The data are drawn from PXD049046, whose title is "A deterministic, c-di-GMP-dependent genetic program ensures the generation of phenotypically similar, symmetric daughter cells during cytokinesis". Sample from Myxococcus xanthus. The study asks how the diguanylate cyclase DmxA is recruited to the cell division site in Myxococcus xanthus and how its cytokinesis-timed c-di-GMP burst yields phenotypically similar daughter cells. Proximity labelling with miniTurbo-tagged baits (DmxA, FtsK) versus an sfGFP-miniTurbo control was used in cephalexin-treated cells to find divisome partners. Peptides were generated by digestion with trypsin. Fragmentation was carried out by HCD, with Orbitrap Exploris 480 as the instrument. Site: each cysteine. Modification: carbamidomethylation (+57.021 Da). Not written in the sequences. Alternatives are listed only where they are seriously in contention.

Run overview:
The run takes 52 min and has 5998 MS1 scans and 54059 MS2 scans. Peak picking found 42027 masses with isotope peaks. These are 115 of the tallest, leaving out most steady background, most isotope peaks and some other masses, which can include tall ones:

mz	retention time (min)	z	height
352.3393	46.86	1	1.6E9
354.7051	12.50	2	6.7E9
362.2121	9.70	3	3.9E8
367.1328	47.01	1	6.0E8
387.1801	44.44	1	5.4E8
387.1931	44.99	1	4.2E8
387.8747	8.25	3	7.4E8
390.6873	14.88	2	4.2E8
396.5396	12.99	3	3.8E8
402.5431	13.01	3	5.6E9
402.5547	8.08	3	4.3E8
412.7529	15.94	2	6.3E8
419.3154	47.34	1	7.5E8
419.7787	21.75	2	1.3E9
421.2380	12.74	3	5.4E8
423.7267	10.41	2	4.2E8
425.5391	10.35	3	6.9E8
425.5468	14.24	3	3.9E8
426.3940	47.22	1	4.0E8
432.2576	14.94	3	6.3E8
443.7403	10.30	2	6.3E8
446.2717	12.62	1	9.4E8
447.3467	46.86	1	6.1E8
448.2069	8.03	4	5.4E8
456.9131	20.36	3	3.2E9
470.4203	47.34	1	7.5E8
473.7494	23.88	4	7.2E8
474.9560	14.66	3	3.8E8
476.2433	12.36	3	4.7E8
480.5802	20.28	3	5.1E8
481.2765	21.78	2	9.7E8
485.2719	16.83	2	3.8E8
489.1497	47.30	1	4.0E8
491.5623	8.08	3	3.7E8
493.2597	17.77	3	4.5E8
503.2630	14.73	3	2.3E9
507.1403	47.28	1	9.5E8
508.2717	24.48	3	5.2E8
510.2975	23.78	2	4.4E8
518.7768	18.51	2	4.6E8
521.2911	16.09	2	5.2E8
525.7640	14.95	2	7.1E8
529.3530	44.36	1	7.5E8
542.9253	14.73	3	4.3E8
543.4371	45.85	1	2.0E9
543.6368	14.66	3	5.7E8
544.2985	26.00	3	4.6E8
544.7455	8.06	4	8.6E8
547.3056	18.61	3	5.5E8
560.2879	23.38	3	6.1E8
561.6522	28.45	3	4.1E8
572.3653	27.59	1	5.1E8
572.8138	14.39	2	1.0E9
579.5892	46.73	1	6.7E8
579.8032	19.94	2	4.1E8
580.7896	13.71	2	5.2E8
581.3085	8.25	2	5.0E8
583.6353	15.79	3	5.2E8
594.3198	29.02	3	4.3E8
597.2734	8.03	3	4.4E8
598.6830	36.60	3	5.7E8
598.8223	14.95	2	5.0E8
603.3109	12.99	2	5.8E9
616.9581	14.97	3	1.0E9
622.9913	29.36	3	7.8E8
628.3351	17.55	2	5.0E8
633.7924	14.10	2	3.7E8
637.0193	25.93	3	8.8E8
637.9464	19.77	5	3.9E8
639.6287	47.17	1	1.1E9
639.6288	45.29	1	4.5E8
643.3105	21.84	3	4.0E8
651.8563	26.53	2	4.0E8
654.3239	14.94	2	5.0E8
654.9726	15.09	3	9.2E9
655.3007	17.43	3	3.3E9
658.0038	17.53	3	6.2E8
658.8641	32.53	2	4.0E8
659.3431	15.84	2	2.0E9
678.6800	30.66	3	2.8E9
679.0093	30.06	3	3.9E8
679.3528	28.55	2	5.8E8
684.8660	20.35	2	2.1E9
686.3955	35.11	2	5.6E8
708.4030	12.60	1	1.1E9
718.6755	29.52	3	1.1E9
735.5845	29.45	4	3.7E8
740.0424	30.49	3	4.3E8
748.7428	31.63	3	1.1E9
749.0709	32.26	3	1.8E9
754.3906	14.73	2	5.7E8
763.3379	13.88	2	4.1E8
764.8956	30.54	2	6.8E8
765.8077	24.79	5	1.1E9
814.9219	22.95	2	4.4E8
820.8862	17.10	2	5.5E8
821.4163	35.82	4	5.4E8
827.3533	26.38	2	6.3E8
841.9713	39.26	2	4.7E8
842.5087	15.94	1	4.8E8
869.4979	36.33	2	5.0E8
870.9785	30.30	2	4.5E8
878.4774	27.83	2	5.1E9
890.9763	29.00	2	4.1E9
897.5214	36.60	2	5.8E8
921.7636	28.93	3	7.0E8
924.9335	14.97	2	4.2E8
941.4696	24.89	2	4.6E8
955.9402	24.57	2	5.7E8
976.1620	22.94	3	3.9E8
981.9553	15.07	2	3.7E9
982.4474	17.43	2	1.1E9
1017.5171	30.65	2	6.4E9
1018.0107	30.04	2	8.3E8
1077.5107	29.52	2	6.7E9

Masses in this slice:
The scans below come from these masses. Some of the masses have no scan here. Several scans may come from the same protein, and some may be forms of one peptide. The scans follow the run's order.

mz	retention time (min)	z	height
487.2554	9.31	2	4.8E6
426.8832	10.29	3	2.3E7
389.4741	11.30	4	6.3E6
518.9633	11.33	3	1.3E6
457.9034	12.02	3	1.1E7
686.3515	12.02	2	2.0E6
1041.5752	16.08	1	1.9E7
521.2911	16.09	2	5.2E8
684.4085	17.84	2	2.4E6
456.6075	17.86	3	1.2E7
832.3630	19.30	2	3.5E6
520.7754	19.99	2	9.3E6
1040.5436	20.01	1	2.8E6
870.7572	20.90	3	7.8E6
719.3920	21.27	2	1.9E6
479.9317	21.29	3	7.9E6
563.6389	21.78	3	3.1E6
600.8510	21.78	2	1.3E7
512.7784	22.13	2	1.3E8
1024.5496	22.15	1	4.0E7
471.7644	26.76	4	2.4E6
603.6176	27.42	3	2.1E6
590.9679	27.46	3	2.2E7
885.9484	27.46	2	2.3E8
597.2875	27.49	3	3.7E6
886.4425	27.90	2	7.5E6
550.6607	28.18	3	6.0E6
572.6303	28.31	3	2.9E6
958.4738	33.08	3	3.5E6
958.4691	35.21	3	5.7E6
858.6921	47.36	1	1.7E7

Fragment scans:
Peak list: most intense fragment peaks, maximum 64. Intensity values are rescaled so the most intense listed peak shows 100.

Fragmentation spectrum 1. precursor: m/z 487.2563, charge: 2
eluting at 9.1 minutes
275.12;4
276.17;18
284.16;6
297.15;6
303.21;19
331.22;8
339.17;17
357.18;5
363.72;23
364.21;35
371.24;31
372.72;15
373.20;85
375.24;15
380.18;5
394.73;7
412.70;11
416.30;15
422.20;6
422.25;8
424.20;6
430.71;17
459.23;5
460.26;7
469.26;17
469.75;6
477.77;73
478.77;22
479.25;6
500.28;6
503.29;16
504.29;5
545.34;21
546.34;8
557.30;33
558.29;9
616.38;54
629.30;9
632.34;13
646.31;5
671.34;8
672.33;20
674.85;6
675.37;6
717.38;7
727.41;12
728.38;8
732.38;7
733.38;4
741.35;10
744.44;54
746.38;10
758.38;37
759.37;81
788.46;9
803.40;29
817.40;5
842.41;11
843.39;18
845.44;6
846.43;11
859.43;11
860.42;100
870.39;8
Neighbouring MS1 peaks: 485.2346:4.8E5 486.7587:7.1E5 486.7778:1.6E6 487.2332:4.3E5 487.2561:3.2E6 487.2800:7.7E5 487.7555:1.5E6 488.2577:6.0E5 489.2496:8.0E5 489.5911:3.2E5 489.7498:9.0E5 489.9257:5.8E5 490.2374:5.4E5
First choice: IDVADERR
Confidence: 98%
Protein: Biotin/lipoic acid binding domain protein (MXAN_1110, Q1DDA3)
Explained peaks: y7 = 860.42 | y6^2 = 373.20 | y7-17 = 843.39 | y7^2 = 430.71 | y7-18 = 842.41 | y5-17 = 629.30 | y6-17 = 728.38 | y2 = 331.22 | y3 = 460.26 | y7-17^2 = 422.20 | y5 = 646.31
Probable second peptide in the scan: LTSNGEPVR, 2+, precursor 486.76. Ions: y3 = 371.24 | y5 = 557.30 | y6 = 671.34 | y7 = 758.38 | y8 = 859.43

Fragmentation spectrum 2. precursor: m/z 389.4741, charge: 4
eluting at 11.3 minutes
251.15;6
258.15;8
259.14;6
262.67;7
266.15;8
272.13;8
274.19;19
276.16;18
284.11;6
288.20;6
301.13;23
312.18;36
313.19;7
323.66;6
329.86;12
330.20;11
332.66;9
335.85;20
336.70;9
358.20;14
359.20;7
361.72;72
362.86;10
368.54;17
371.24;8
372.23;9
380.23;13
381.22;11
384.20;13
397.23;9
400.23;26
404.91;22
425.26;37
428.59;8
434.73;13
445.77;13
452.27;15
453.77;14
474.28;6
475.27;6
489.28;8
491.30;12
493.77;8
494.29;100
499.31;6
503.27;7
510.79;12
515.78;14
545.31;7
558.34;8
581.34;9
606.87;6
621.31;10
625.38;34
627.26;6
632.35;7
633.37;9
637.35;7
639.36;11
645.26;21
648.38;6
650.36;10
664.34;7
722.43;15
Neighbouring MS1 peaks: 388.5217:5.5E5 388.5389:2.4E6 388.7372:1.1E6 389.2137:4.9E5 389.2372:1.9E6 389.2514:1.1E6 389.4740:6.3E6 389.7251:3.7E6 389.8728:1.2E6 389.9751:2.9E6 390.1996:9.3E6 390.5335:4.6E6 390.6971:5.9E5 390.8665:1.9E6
First choice: AEAAPKPPAPPKPQR
Confidence: 99%
Protein: Uncharacterized protein (MXAN_1099, Q1DDB4)
Explained peaks: y9^2 = 494.29 | y6^2 = 361.72 | y5 = 625.38 | y3 = 400.23 | y11^3 = 404.91 | y6 = 722.43 | y13^3 = 452.27 | y8^2 = 445.77 | y9^3 = 329.86 | int PKPPA = 491.30 | y7^2 = 397.23 | int PPA = 266.15 | b3 = 272.13 | y12^3 = 428.59 | y10^2 = 558.34 | y5^2 = 313.19 | y11^2 = 606.87

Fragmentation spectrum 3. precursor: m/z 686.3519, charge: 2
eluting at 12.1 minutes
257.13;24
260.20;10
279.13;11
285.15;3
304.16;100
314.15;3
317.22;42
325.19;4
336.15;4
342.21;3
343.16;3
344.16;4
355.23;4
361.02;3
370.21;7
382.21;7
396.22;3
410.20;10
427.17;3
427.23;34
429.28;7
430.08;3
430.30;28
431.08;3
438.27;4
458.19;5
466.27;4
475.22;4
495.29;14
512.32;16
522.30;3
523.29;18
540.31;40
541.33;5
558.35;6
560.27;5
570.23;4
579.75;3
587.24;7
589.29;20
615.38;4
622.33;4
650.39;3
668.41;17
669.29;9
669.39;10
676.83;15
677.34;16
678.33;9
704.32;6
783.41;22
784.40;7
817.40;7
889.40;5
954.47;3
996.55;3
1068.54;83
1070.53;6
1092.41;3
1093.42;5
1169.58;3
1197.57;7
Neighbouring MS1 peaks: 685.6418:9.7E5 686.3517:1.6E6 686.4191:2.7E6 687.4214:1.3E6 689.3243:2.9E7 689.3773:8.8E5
First choice: GQVNRIDVADER
Confidence: 99%
Protein: Biotin/lipoic acid binding domain protein (MXAN_1110, Q1DDA3)
Explained peaks: y2 = 304.16 | b10 = 1068.54 | b7 = 783.41 | y5 = 589.29 | parent-18^2 = 677.34 | b11 = 1197.57 | y7 = 817.40 | y6 = 704.32 | y9-17 = 1070.53 | y10-17 = 1169.58 | b3 = 285.15

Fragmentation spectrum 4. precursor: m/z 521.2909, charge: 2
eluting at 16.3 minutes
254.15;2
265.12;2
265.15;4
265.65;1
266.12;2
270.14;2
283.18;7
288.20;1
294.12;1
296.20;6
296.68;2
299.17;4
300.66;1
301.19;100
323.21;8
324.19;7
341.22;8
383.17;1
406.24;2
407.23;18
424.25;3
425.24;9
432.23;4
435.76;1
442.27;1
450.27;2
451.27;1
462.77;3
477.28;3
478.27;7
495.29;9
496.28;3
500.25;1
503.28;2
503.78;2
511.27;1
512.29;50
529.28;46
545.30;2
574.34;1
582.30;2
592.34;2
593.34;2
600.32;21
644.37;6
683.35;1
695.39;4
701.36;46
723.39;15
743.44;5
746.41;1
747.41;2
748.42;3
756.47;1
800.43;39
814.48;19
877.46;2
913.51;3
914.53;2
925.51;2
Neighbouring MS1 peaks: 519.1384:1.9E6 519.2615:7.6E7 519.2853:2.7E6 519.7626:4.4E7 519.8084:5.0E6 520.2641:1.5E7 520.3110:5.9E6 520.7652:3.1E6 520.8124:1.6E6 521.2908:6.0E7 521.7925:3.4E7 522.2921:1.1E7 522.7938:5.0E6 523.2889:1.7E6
First choice: QLVTAPMPGK
Confidence: 99%
Protein: Biotin/lipoic acid binding domain protein (MXAN_1110, Q1DDA3)
Explained peaks: y3 = 301.19 | parent-18^2 = 512.29 | y5 = 529.28 | y7 = 701.36 | y8 = 800.43 | y6 = 600.32 | b7-18 = 723.39 | b5-18 = 495.29 | b4-17 = 425.24 | b3 = 341.22 | b3-18 = 323.21 | b3-17 = 324.19 | y3-18 = 283.18 | y4 = 432.23 | y9 = 913.51 | b4-18 = 424.25 | b5-17 = 496.28 | b9-18 = 877.46 | int TAP = 270.14 | b6-18 = 592.34 | int PMPG = 383.17 | b4 = 442.27 | y7-18 = 683.35 | y6^2 = 300.66

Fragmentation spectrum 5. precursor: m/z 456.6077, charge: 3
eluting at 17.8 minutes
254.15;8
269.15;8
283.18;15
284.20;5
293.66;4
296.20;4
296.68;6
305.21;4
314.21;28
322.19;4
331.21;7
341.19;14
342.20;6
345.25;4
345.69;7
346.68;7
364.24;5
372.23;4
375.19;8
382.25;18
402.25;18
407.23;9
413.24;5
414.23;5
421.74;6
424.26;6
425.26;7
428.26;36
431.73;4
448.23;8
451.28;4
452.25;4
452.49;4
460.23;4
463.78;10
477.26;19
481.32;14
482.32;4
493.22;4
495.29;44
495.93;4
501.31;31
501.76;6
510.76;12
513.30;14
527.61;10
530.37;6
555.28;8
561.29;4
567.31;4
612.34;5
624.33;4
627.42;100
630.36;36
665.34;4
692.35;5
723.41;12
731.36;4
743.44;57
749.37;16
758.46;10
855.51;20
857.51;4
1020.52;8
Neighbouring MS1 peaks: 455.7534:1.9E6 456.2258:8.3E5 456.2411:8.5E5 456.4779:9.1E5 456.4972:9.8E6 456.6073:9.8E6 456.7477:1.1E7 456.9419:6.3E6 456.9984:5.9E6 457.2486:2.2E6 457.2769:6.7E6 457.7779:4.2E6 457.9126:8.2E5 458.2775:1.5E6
Compared with scan 4, the neutral mass is about 326.23 Da heavier. Shifted by that mass, divided by the ion's charge: scan 4's y3 to 627.42 (y6 here), y4 to 758.46 (y7 here), y5 to 855.51 (y8 here), y6^2 to 463.78 (y9^2 here).
First choice: QLVTAPMPGKVVK
Confidence: 99%
Protein: Biotin/lipoic acid binding domain protein (MXAN_1110, Q1DDA3)
Explained peaks: y6 = 627.42 | b5-18 = 495.29 | y8^2 = 428.26 | y6^2 = 314.21 | y8 = 855.51 | int PGKV = 382.25 | int PGK = 283.18 | b5 = 513.30 | y9^2 = 463.78 | y7 = 758.46 | y5 = 530.37 | b4-18 = 424.26 | y3 = 345.25
Probable second peptide in the scan: AVLEVAGVR, 2+, precursor 457.28. Ions: y3 = 331.21 | y4 = 402.25 | b4 = 413.24 | y5 = 501.31 | y6 = 630.36 | y7 = 743.44

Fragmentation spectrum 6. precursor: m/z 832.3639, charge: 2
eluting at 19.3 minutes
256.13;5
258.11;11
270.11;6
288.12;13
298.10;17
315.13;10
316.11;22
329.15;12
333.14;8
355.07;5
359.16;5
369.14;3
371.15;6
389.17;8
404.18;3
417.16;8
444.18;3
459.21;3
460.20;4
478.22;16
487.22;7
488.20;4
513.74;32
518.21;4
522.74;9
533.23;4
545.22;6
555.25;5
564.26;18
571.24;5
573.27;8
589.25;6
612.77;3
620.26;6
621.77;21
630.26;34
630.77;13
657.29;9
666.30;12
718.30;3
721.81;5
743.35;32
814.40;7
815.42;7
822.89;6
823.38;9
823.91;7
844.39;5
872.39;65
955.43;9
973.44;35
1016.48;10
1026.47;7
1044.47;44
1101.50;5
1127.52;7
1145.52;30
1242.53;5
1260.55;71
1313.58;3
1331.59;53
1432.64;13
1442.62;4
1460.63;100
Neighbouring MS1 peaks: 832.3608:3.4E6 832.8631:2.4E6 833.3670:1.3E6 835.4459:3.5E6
First choice: RGDWDIETATDAEQG
Confidence: 99%
Protein: histidine kinase (hsfB, Q93Q40)
Explained peaks: b13 = 1460.63 | b11 = 1260.55 | b7 = 872.39 | b12 = 1331.59 | b9 = 1044.47 | b8 = 973.44 | b5 = 630.26 | b9-18^2 = 513.74 | b6 = 743.35 | b10 = 1145.52 | y3-17 = 316.11 | b11-18^2 = 621.77 | b10-18^2 = 564.26 | b8-18^2 = 478.22 | int ATD = 288.12 | b11^2 = 630.77 | a13 = 1432.64 | b3 = 329.15 | b12^2 = 666.30 | int EQ = 258.11 | a9 = 1016.48 | y3-18 = 315.13 | b8-18 = 955.43 | b12-18^2 = 657.29 | b9^2 = 522.74 | int TDAE = 417.16 | y3 = 333.14 | int TATD = 389.17 | b8^2 = 487.22 | b10-18 = 1127.52 | b9-18 = 1026.47 | y6 = 620.26 | int ATD-18 = 270.11 | b11-18 = 1242.53 | b13-18^2 = 721.81 | a7 = 844.39 | b13-18 = 1442.62 | b12-18 = 1313.58 | y4 = 404.18 | int DIET = 459.21

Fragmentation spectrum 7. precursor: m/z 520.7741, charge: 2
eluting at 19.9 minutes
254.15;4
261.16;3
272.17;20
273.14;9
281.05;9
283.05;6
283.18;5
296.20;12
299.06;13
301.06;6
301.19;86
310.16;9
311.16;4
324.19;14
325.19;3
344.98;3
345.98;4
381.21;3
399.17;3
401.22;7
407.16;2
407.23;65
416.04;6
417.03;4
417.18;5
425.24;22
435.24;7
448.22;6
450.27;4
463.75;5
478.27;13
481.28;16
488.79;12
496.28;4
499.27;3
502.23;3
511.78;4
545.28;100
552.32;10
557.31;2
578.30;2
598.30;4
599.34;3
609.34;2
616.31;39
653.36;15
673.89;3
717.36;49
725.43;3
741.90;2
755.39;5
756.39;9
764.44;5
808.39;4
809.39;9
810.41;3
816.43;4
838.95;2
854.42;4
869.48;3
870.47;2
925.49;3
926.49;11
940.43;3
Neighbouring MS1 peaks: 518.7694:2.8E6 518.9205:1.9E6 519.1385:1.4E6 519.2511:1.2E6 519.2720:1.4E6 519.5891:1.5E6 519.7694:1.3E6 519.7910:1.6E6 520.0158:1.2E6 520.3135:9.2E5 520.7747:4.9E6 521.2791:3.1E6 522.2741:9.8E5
First choice: [Gln->pyro-Glu]-QLVTAPM[Oxidation]PGK
Confidence: 99%
Protein: Biotin/lipoic acid binding domain protein (MXAN_1110, Q1DDA3)
Explained peaks: y5 = 545.28 | y3 = 301.19 | b4-18 = 407.23 | y7 = 717.36 | y6 = 616.31 | b4 = 425.24 | y5-64 = 481.28 | y7-64 = 653.36 | b3 = 324.19 | b5-18 = 478.27 | a3 = 296.20 | y6-64 = 552.32 | y5^2 = 273.14 | y4 = 448.22 | y3-18 = 283.18 | int TAPM[Oxidation] = 417.18 | b5 = 496.28 | y8 = 816.43 | int PM[Oxidation]PG = 399.17

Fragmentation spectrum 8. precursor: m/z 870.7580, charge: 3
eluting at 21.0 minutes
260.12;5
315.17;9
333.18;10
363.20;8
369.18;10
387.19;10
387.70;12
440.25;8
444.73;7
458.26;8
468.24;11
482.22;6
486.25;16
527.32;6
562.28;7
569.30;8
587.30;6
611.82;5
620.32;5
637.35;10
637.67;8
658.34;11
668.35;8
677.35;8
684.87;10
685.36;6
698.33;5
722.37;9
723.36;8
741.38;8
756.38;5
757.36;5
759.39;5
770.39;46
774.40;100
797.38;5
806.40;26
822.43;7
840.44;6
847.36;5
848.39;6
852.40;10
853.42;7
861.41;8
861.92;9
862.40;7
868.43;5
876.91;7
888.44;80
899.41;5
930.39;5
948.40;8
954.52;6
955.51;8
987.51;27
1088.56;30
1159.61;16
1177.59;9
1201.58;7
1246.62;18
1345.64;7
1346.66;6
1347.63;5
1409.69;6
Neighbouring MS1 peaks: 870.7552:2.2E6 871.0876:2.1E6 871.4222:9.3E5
First choice: no peptide assigned

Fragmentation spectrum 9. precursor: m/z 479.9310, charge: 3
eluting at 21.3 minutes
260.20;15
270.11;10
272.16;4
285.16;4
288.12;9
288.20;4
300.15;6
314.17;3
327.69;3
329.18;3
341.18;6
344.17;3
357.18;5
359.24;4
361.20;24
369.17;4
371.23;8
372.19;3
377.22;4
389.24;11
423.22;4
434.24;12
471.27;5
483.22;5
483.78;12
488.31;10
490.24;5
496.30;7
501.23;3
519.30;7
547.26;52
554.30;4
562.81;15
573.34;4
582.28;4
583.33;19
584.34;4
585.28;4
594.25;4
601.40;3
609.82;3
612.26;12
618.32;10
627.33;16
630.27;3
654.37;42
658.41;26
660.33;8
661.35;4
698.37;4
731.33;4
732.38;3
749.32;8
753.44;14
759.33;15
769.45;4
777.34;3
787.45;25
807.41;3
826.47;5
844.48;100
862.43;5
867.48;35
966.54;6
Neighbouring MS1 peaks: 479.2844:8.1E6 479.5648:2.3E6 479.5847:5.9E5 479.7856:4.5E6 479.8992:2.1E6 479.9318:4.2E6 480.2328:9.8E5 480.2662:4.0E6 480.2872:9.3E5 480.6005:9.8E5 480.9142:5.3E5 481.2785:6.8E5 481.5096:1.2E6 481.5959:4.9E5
First choice: ALESAVNVASHALR
Confidence: 99%
Protein: Uncharacterized protein (MXAN_1099, Q1DDB4)
Explained peaks: y6 = 654.37 | y8 = 867.48 | y5 = 583.33 | y12^2 = 627.33 | y11^2 = 562.81 | y7 = 753.44 | y8^2 = 434.24 | y9^2 = 483.78 | int ESA-18 = 270.11 | y12-18^2 = 618.32 | int ESA = 288.12 | y10^2 = 519.30 | y4 = 496.30 | y9 = 966.54 | y2 = 288.20 | y7^2 = 377.22 | int AVN = 285.16 | y11-17^2 = 554.30 | y3 = 359.24 | int SAVN = 372.19 | b3 = 314.17 | y6^2 = 327.69
Probable second peptide in the scan: IGEGLVELK, 2+, precursor 479.28. Ions: y2 = 260.20 | b3 = 300.15 | b4 = 357.18 | y3 = 389.24 | y4 = 488.31 | y6 = 658.41 | y7 = 787.45 | y8 = 844.48

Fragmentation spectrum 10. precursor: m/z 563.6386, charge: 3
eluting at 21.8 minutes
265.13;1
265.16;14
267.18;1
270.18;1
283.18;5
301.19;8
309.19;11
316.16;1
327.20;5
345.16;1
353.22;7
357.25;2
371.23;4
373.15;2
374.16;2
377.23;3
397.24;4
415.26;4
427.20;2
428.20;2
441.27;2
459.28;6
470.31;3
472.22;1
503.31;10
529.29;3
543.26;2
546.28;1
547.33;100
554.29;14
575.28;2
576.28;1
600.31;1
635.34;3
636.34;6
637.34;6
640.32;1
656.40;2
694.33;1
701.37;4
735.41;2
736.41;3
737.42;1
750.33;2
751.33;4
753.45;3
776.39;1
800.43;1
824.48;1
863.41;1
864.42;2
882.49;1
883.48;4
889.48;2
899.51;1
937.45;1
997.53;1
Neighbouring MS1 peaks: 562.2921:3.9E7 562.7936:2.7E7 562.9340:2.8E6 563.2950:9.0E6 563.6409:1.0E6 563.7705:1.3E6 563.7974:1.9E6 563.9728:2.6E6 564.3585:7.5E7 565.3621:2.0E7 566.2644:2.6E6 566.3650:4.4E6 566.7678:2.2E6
Against scan 4, this peptide measures about 647.33 Da heavier. Recurring here: that scan's y3, y5, y6, y7 and y8.
First choice: FSVEGKQLVTAPMPGK
Confidence: 90%
Protein: Biotin/lipoic acid binding domain protein (MXAN_1110, Q1DDA3)
Explained peaks: y3 = 301.19 | y3-18 = 283.18 | y7 = 701.37 | y5 = 529.29 | b8 = 889.48 | b7 = 776.39 | y6 = 600.31 | b3-18 = 316.16 | y8 = 800.43

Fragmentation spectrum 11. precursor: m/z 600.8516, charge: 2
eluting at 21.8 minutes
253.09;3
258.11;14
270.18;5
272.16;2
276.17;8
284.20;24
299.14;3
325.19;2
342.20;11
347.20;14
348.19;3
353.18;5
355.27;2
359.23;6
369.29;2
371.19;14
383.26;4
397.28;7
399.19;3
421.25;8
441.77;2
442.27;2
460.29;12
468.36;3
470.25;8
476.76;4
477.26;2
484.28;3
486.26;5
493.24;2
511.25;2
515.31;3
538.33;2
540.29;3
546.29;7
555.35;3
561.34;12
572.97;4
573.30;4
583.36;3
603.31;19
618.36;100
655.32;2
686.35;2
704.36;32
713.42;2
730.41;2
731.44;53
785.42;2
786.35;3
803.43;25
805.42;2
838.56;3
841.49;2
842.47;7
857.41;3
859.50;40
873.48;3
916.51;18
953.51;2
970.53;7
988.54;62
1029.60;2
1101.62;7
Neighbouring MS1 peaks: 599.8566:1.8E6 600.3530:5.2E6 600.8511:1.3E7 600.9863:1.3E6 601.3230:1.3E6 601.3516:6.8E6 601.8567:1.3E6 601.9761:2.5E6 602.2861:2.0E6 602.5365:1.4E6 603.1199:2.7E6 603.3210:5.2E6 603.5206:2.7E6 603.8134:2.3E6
First choice: VLEQLGTLATR
Confidence: 99%
Protein: Uncharacterized protein (MXAN_1099, Q1DDB4)
Explained peaks: y6 = 618.36 | y9 = 988.54 | y7 = 731.44 | y8 = 859.50 | int EQ = 258.11 | y3 = 347.20 | int LEQ = 371.19 | y4 = 460.29 | y5 = 561.34 | b3 = 342.20 | y8-18^2 = 421.25 | y2 = 276.17 | y10 = 1101.62 | y8-17 = 842.47 | y9-18 = 970.53 | int LEQ-18 = 353.18 | y9-17^2 = 486.26 | int LEQL = 484.28 | y8-18 = 841.49 | int LGT = 272.16

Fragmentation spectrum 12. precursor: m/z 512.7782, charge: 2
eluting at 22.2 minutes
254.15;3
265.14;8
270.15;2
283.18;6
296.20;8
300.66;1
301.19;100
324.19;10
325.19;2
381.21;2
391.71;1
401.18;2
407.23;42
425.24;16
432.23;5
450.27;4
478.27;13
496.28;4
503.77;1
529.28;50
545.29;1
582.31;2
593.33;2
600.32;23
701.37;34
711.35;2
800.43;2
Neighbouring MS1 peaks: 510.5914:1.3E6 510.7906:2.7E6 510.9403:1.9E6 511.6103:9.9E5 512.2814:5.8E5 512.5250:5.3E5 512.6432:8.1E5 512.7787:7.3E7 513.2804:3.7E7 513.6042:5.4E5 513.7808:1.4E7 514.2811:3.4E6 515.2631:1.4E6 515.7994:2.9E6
Relative to scan 7, this peptide measures about 15.99 Da lighter. The peaks in common include scan 7's b3, b4, b5 and y3. Shifted by that mass, divided by the ion's charge: scan 7's y4 to 432.23, y5 to 529.28, y5^2 to 265.14, y6 to 600.32, y7 to 701.37.
First choice: [Gln->pyro-Glu]-QLVTAPMPGK
Confidence: 99%
Protein: Biotin/lipoic acid binding domain protein (MXAN_1110, Q1DDA3)
Explained peaks: y3 = 301.19 | y5 = 529.28 | b4-18 = 407.23 | y7 = 701.37 | y6 = 600.32 | b4 = 425.24 | b5-18 = 478.27 | b3 = 324.19 | y5^2 = 265.14 | a3 = 296.20 | y3-18 = 283.18 | y4 = 432.23 | b5 = 496.28 | y8 = 800.43 | int TAP = 270.15 | b6 = 593.33 | int TAPM = 401.18 | parent-18^2 = 503.77 | y6^2 = 300.66 | y8-18^2 = 391.71

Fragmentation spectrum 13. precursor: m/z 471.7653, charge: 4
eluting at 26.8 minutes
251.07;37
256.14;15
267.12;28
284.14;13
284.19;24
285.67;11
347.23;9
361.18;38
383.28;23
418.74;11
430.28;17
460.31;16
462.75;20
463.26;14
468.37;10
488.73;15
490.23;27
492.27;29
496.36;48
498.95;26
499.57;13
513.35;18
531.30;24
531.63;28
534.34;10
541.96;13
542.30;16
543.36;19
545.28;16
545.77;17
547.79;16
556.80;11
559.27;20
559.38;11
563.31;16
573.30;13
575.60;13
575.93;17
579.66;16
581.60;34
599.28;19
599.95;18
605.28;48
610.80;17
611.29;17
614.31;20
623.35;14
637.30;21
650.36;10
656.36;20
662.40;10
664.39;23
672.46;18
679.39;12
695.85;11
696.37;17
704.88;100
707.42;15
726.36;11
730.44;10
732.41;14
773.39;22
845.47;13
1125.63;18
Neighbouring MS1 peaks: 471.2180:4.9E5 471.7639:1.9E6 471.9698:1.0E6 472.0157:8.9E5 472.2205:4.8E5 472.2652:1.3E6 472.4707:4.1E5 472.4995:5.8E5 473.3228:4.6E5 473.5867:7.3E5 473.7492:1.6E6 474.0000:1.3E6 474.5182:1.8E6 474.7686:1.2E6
First choice: FISKPWNDSHLVLTVK
Confidence: 99%
Protein: histidine kinase (hsfB, Q93Q40)
Explained peaks: y12^2 = 704.88 | y11^2 = 656.36 | y10 = 1125.63 | y6 = 672.46 | y12-17^2 = 696.37 | y10^2 = 563.31 | y4 = 460.31 | y15^3 = 579.66 | y14^3 isotope = 542.30 | y14^3 = 541.96 | y5 = 559.38 | y3 = 347.23

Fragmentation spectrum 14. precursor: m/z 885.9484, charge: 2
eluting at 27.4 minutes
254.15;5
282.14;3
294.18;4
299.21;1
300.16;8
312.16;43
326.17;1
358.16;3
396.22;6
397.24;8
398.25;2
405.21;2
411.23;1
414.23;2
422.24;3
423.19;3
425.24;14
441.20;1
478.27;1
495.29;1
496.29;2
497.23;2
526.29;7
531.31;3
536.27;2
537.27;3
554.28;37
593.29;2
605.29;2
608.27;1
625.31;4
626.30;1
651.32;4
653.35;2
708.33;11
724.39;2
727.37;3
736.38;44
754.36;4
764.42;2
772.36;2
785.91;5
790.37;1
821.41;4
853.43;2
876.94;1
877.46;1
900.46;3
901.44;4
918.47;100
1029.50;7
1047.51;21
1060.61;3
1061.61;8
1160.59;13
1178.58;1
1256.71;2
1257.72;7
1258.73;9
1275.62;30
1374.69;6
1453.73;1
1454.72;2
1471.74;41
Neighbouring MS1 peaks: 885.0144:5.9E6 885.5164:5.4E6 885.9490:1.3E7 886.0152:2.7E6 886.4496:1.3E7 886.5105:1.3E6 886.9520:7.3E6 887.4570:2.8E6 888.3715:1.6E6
First choice: EAVPVDLEPLGNDQFK
Confidence: 99%
Protein: Biotin/lipoic acid binding domain protein (MXAN_1110, Q1DDA3)
Explained peaks: y8 = 918.47 | y13^2 = 736.38 | int PVD = 312.16 | y13 = 1471.74 | int PVDLE = 554.28 | y11 = 1275.62 | y9 = 1047.51 | int PVDL = 425.24 | y10 = 1160.59 | y6 = 708.33 | b3 = 300.16 | y9-18 = 1029.50 | y12 = 1374.69 | y14^2 = 785.91 | y8-17 = 901.44 | y7 = 821.41 | y2 = 294.18 | y13-18^2 = 727.37 | y3 = 422.24 | y4 = 537.27 | b3-18 = 282.14 | int DLE = 358.16 | y8-18 = 900.46 | y13-17 = 1454.72 | b8 = 853.43 | b7 = 724.39 | y3-17 = 405.21 | b5-18 = 478.27 | int VPVD = 411.23 | y13-18 = 1453.73 | parent-18^2 = 876.94

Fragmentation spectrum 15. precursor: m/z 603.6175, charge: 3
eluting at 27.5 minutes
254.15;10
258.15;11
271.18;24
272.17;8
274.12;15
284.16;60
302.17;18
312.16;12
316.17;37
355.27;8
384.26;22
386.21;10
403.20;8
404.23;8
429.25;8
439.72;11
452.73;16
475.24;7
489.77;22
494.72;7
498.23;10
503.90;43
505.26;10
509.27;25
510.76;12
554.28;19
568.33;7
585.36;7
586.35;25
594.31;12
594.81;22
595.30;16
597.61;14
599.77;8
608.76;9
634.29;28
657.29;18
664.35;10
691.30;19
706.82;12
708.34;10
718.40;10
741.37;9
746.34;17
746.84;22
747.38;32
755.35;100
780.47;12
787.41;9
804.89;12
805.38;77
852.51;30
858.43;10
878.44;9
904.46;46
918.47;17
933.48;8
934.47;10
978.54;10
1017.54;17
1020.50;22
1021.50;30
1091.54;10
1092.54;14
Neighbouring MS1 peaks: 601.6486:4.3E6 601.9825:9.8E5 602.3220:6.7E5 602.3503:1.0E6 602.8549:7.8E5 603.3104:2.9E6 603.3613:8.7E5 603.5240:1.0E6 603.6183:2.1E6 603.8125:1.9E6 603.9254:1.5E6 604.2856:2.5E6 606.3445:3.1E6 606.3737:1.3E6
First choice: EAVPVDLEPLGNDQFK, carrying a calcium ion in place of two protons (+37.947 Da) at an undetermined site
Confidence: 30%
Also possible: EAVPVDLELPGNDQFK with a calcium ion in place of two protons (+37.947 Da); the site is not settled (confidence 5%)
These differ by one swap of neighbours.
Protein: Biotin/lipoic acid binding domain protein (MXAN_1110, Q1DDA3), if the peptide is right
Explained peaks under the best match: y13^2 = 755.35 | y13^3 = 503.90 | y5-17 = 634.29 | y13-17^2 = 746.84 | y6-17 = 691.30 | y11^2 = 657.29 | y8 = 918.47 | y13-18^2 = 746.34 | parent-18^3 = 597.61 | y14^2 = 804.89 | y12^2 = 706.82 | int PVD = 312.16 | y6 = 708.34 | y3-18 = 404.23 | y10^2 = 599.77

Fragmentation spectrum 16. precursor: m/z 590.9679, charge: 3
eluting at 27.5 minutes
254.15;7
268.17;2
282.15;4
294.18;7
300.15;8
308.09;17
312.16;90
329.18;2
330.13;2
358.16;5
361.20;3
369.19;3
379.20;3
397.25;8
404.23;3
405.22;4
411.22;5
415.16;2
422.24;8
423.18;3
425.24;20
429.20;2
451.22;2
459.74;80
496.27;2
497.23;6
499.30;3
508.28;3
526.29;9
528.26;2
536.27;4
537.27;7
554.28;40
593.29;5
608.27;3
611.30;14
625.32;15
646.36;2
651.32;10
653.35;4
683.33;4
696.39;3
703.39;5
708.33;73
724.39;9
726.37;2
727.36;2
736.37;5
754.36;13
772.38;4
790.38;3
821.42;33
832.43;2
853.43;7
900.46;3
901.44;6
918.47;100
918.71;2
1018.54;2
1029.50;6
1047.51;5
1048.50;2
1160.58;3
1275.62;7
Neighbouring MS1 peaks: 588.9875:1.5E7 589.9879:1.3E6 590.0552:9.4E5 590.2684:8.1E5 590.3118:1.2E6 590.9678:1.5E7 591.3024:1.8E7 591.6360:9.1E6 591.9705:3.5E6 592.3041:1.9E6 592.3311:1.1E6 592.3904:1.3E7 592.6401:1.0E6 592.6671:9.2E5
The same neutral mass as scan 14, at another charge and at about the same time. The peaks in common include that scan's y4, y6, y7, y8, y9, y10, y11 and y13^2.
First choice: EAVPVDLEPLGNDQFK
Confidence: 99%
Protein: Biotin/lipoic acid binding domain protein (MXAN_1110, Q1DDA3)
Explained peaks: y8 = 918.47 | int PVD = 312.16 | y8^2 = 459.74 | y6 = 708.33 | int PVDLE = 554.28 | y7 = 821.42 | int PVDL = 425.24 | b6 = 611.30 | y5 = 651.32 | b7 = 724.39 | b3 = 300.15 | y3 = 422.24 | y2 = 294.18 | y4 = 537.27 | y11 = 1275.62 | b8 = 853.43 | y8-17 = 901.44 | y9-18 = 1029.50 | b6-18 = 593.29 | y13^2 = 736.37 | y7^2 = 411.22 | int DLE = 358.16 | y9 = 1047.51 | y3-17 = 405.22 | b3-18 = 282.15 | y8-18 = 900.46 | a7 = 696.39 | b4-18 = 379.20 | y3-18 = 404.23 | y10 = 1160.58 | y13-18^2 = 727.36 | b5 = 496.27 | y8-17^2 = 451.22 | int GNDQ = 415.16 | int AVP = 268.17

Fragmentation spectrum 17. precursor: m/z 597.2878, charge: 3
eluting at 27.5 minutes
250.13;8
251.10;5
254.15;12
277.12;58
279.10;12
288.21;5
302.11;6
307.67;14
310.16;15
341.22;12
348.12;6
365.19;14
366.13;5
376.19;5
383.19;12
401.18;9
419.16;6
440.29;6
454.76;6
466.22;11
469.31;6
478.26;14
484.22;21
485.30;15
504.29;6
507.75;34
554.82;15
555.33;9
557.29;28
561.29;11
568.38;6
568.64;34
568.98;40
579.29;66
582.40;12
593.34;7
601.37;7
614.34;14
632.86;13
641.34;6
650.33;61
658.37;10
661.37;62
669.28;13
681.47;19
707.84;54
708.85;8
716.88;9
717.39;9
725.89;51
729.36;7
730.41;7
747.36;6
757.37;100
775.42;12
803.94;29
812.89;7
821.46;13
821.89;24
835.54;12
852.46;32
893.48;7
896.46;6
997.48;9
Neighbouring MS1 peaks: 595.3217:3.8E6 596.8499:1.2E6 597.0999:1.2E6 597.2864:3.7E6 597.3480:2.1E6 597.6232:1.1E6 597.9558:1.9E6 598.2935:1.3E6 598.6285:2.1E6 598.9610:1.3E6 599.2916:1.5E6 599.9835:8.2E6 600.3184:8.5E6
First choice: FEVDWVGLDDEPGRR
Confidence: 99%
Protein: Uncharacterized protein (MXAN_1099, Q1DDB4)
Explained peaks: y13^2 = 757.37 | y11^2 = 650.33 | b2 = 277.12 | y12^2 = 707.84 | y9^2 = 507.75 | y10^2 = 557.29 | y14^2 = 821.89 | y4 = 485.30 | y5 = 614.34 | y5^2 = 307.67 | y6^2 = 365.19 | y9-17 = 997.48 | int VDW = 401.18 | y6 = 729.36 | y14-18^2 = 812.89 | b3 = 376.19
Probable second peptide in the scan: LKNLLVPGVEGGVTVHIPTRER, 4+, precursor 596.85. Ions: b4 = 469.31 | b5 = 582.40 | y5 = 658.37 | b6 = 681.47 | b8 = 835.54

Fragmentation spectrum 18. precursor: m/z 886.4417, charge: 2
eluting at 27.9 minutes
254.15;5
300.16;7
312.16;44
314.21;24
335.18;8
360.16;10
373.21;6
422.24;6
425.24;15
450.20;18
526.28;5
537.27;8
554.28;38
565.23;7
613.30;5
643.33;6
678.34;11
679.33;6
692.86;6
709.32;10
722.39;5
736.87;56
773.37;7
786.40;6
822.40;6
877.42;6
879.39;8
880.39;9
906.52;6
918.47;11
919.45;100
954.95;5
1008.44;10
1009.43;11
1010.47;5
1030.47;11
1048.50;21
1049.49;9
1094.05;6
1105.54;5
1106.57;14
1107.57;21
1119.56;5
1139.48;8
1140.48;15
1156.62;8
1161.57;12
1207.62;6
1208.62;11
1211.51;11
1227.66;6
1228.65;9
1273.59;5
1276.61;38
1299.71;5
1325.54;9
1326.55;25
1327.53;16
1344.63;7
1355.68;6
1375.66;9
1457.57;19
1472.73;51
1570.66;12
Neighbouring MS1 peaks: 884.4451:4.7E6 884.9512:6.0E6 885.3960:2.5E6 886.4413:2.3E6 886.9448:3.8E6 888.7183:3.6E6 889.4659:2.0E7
Compared with scan 14, this peptide measures about 0.99 Da heavier. Shared peaks include that scan's b3, y3 and y4. Moved by the same mass: that scan's y6 to 709.32, y7 to 822.40, y8 to 919.45, y9 to 1048.50, y10 to 1161.57.
First choice: EAVPVDLEPLGN[Deamidated]DQFK
Confidence: 95%
Protein: Biotin/lipoic acid binding domain protein (MXAN_1110, Q1DDA3)
Explained peaks: y8 = 919.45 | y13^2 = 736.87 | y13 = 1472.73 | int PVD = 312.16 | int PVDLE = 554.28 | y11 = 1276.61 | y9 = 1048.50 | int PVDL = 425.24 | y10 = 1161.57 | y6 = 709.32 | y4 = 537.27 | b3 = 300.16 | y7 = 822.40 | y14^2 = 786.40 | y12-18^2 = 679.33 | y3 = 422.24

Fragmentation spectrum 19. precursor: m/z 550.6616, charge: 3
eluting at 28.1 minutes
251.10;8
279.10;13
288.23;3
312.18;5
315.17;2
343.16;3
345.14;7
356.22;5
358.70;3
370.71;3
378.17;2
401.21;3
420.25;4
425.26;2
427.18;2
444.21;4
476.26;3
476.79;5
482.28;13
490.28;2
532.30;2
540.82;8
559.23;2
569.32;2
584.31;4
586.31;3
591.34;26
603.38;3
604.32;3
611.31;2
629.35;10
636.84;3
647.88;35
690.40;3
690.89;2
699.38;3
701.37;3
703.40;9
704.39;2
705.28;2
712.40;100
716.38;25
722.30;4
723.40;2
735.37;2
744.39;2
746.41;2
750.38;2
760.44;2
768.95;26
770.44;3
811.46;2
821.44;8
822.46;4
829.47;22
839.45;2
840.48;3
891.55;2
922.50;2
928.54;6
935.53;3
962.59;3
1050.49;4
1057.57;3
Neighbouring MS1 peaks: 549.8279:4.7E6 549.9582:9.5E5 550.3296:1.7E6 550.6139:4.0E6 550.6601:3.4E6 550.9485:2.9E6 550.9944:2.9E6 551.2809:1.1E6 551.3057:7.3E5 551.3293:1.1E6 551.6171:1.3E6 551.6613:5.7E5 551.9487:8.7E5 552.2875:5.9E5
First choice: LLELTQLVRPNPTR
Confidence: 99%
Protein: Uncharacterized protein (MXAN_1099, Q1DDB4)
Explained peaks: y12^2 = 712.40 | y11^2 = 647.88 | y13^2 = 768.95 | y10^2 = 591.34 | y12-18^2 = 703.40 | y9^2 = 540.82 | b3 = 356.22 | y8^2 = 476.79 | y7^2 = 420.25 | y5 = 584.31 | y7-17 = 822.46 | y6^2 = 370.71 | y9-17^2 = 532.30

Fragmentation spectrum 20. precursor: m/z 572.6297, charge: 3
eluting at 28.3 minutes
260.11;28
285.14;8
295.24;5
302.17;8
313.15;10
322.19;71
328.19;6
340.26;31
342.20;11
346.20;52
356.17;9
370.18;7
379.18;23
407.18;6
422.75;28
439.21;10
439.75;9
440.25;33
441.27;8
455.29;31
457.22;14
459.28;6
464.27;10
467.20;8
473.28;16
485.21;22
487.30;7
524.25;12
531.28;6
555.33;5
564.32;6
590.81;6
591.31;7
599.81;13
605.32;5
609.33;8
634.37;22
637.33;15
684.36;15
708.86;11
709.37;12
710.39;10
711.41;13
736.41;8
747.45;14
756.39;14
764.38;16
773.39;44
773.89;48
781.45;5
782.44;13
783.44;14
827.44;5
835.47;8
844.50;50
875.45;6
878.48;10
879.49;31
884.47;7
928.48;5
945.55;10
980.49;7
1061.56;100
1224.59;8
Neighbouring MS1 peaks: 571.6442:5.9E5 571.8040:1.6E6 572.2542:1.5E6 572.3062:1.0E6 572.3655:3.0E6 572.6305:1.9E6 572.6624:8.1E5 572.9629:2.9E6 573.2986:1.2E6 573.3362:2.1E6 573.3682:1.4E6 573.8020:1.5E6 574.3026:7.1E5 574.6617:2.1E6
First choice: AVEAFHPEVVISDFR
Confidence: 99%
Protein: histidine kinase (hsfB, Q93Q40)
Explained peaks: y9 = 1061.56 | y2 = 322.19 | y13^2 isotope = 773.89 | y13^2 = 773.39 | int EAFH = 485.21 | y13-18^2 = 764.38 | y5 = 637.33 | y10^2 = 599.81 | y4 = 524.25 | y12^2 isotope = 709.37 | y12^2 = 708.86 | int AFH = 356.17 | y6 = 736.41 | y7 = 835.47 | y10-17^2 = 591.31 | b9 = 980.49 | y10-18^2 = 590.81 | y9^2 = 531.28 | int EVV = 328.19

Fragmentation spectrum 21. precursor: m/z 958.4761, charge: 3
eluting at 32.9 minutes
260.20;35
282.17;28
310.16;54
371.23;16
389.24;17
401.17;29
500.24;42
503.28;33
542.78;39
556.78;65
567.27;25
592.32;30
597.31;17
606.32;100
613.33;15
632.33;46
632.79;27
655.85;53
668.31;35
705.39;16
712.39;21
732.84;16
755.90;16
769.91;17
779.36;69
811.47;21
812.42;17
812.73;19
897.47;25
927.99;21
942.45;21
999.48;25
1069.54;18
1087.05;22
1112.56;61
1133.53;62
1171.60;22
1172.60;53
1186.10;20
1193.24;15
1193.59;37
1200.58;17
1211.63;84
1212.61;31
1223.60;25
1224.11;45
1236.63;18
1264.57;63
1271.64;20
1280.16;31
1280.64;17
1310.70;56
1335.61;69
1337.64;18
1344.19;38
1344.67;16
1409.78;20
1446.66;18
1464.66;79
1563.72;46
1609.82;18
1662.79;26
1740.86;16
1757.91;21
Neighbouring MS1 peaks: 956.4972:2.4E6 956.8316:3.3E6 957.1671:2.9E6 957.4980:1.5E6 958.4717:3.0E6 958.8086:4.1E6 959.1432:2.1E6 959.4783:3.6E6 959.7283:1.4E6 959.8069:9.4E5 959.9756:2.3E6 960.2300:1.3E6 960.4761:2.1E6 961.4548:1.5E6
First choice: VGDEVKEGQGLVVVEAMK[Biotin]M[Oxidation]ENELK
Confidence: 90%
Protein: Biotin/lipoic acid binding domain protein (MXAN_1110, Q1DDA3)
Explained peaks: b12^2 = 606.32 | b12 = 1211.63 | y10 = 1464.66 | y9 = 1335.61 | y6 = 779.36 | b11^2 = 556.78 | y8 = 1264.57 | y7 = 1133.53 | b11 = 1112.56 | b13 = 1310.70 | b13^2 = 655.85 | y5 = 632.33 | y11 = 1563.72 | b5 = 500.24 | y9^2 = 668.31 | y2 = 260.20 | y4 = 503.28 | b4 = 401.17 | y8^2 = 632.79 | y12 = 1662.79 | b10 = 999.48 | y7^2 = 567.27 | b9 = 942.45 | y10-18 = 1446.66 | y7-64 = 1069.54 | b16 = 1609.82 | b12-18^2 = 597.31 | y3 = 389.24 | b15^2 = 769.91 | y10^2 = 732.84 | b14^2 = 705.39 | y3-18 = 371.23

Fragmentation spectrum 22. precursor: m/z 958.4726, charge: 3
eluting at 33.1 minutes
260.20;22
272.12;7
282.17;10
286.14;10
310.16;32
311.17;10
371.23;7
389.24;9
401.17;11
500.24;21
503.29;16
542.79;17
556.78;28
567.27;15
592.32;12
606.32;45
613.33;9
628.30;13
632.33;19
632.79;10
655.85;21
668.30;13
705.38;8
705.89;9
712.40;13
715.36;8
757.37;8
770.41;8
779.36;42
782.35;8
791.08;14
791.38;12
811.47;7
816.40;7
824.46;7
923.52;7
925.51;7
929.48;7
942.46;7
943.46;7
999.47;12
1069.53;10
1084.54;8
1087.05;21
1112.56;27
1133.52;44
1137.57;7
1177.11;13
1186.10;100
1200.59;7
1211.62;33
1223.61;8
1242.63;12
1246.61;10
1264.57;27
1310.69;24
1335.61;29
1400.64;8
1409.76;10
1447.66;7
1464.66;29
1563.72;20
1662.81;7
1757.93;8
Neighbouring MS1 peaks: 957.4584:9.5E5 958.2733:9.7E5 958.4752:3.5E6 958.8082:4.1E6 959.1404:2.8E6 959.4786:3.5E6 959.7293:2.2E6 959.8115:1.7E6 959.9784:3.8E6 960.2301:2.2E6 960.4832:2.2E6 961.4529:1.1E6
The same precursor as scan 21 and at about the same time. The peaks in common include that scan's y7^2, y8, y8^2, y9, y9^2, y10, y11 and y12.
First choice: VGDEVKEGQGLVVVEAMK[Biotin]M[Oxidation]ENELK
Confidence: 90%
Protein: Biotin/lipoic acid binding domain protein (MXAN_1110, Q1DDA3)
Explained peaks: b12^2 = 606.32 | y7 = 1133.52 | y6 = 779.36 | b12 = 1211.62 | y9 = 1335.61 | y10 = 1464.66 | b11^2 = 556.78 | b11 = 1112.56 | y8 = 1264.57 | b13 = 1310.69 | y2 = 260.20 | b5 = 500.24 | b13^2 = 655.85 | y11 = 1563.72 | y5 = 632.33 | y4 = 503.29 | y7^2 = 567.27 | y9^2 = 668.30 | b10 = 999.47 | b4 = 401.17 | b14 = 1409.76 | y8^2 = 632.79 | y3 = 389.24 | b14^2 isotope = 705.89 | y6-64 = 715.36 | b7 = 757.37 | y11^2 = 782.35 | b14^2 = 705.38 | y12 = 1662.81 | b3 = 272.12 | y3-18 = 371.23 | b9 = 942.46

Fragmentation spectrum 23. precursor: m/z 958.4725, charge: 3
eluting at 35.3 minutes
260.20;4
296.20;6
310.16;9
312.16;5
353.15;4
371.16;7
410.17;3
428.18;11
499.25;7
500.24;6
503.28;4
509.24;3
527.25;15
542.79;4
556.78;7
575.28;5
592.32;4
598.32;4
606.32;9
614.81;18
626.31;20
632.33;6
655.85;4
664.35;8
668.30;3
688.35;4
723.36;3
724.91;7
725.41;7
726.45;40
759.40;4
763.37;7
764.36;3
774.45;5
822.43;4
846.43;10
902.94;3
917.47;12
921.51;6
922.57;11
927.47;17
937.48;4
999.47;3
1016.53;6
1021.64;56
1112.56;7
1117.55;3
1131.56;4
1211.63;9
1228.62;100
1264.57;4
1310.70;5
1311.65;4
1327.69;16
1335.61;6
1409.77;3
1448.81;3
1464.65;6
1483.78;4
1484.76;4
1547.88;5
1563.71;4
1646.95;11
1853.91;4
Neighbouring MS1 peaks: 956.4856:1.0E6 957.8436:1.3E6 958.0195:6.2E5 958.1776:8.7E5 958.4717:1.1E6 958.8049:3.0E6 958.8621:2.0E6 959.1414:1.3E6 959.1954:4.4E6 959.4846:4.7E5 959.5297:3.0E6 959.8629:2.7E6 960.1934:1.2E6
The same precursor as scan 22, but 2 min later. A modification may sit on another residue here, which would move the fragments between the two sites. Recurring here: that scan's y2, y4, y5, y8, y9, y9^2, y10 and y11.
First choice: VGDEVKEGQGLVVVEAM[Oxidation]K[Biotin]MENELK
Confidence: 90%
Protein: Biotin/lipoic acid binding domain protein (MXAN_1110, Q1DDA3)
Explained peaks: y20-17^2 = 1228.62 | b12 = 1211.63 | b12^2 = 606.32 | y6 = 763.37 | b11 = 1112.56 | b11^2 = 556.78 | y10 = 1464.65 | y9 = 1335.61 | b5 = 500.24 | y5 = 632.33 | b13 = 1310.70 | y4 = 503.28 | y2 = 260.20 | y8 = 1264.57 | b13^2 = 655.85 | y11 = 1563.71 | y9^2 = 668.30 | y7 = 1117.55 | b14 = 1409.77 | b10 = 999.47

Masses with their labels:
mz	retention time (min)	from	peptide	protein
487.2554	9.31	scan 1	IDVADERR	Biotin/lipoic acid binding domain protein (Q1DDA3)
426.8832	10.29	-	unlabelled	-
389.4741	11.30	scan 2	AEAAPKPPAPPKPQR	Uncharacterized protein (Q1DDB4)
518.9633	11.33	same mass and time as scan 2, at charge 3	AEAAPKPPAPPKPQR	Uncharacterized protein (Q1DDB4)
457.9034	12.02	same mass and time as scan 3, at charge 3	GQVNRIDVADER	Biotin/lipoic acid binding domain protein (Q1DDA3)
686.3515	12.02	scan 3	GQVNRIDVADER	Biotin/lipoic acid binding domain protein (Q1DDA3)
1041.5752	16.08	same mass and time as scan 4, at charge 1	QLVTAPMPGK	Biotin/lipoic acid binding domain protein (Q1DDA3)
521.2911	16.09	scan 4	QLVTAPMPGK	Biotin/lipoic acid binding domain protein (Q1DDA3)
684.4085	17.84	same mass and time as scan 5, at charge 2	QLVTAPMPGKVVK	Biotin/lipoic acid binding domain protein (Q1DDA3)
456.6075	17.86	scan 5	QLVTAPMPGKVVK	Biotin/lipoic acid binding domain protein (Q1DDA3)
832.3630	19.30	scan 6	RGDWDIETATDAEQG	hsfB
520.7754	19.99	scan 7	[Gln->pyro-Glu]-QLVTAPM[Oxidation]PGK	Biotin/lipoic acid binding domain protein (Q1DDA3)
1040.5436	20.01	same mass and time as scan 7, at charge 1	[Gln->pyro-Glu]-QLVTAPM[Oxidation]PGK	Biotin/lipoic acid binding domain protein (Q1DDA3)
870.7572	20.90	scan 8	unlabelled	-
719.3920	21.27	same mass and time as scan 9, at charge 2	ALESAVNVASHALR	Uncharacterized protein (Q1DDB4)
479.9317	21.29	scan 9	ALESAVNVASHALR	Uncharacterized protein (Q1DDB4)
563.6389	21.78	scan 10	FSVEGKQLVTAPMPGK	Biotin/lipoic acid binding domain protein (Q1DDA3)
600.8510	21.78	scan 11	VLEQLGTLATR	Uncharacterized protein (Q1DDB4)
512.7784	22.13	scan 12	[Gln->pyro-Glu]-QLVTAPMPGK	Biotin/lipoic acid binding domain protein (Q1DDA3)
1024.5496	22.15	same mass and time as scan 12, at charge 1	[Gln->pyro-Glu]-QLVTAPMPGK	Biotin/lipoic acid binding domain protein (Q1DDA3)
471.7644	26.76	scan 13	FISKPWNDSHLVLTVK	hsfB
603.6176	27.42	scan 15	EAVPVDLEPLGNDQFK + a calcium ion in place of two protons (+37.947 Da) (site open) (only a guess)	Biotin/lipoic acid binding domain protein (Q1DDA3), if the peptide is right
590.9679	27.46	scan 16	EAVPVDLEPLGNDQFK	Biotin/lipoic acid binding domain protein (Q1DDA3)
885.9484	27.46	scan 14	EAVPVDLEPLGNDQFK	Biotin/lipoic acid binding domain protein (Q1DDA3)
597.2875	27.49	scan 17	FEVDWVGLDDEPGRR	Uncharacterized protein (Q1DDB4)
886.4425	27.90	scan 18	EAVPVDLEPLGN[Deamidated]DQFK	Biotin/lipoic acid binding domain protein (Q1DDA3)
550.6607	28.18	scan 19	LLELTQLVRPNPTR	Uncharacterized protein (Q1DDB4)
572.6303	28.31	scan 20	AVEAFHPEVVISDFR	hsfB
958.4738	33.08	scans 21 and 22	VGDEVKEGQGLVVVEAMK[Biotin]M[Oxidation]ENELK	Biotin/lipoic acid binding domain protein (Q1DDA3)
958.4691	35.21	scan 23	VGDEVKEGQGLVVVEAM[Oxidation]K[Biotin]MENELK	Biotin/lipoic acid binding domain protein (Q1DDA3)
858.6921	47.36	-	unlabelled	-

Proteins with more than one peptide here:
- Scans 1, 3, 4, 5, 7, 10, 12, 14, 16, 18, 21, 22 and 23: 7 peptides of Biotin/lipoic acid binding domain protein (MXAN_1110, Q1DDA3). These scans cover residues 12-27, 73-85, 95-113 and 118-141 of its 169 residues. Scan 15 may belong here too.
- Scans 2, 9, 11, 17 and 19: 5 peptides of Uncharacterized protein (MXAN_1099, Q1DDB4). These scans cover residues 67-81, 109-119, 188-201 and 233-261 of its 318 residues.
- Scans 6, 13 and 20: 3 peptides of histidine kinase (hsfB, Q93Q40). These scans cover residues 39-53, 56-70 and 116-131 of its 527 residues.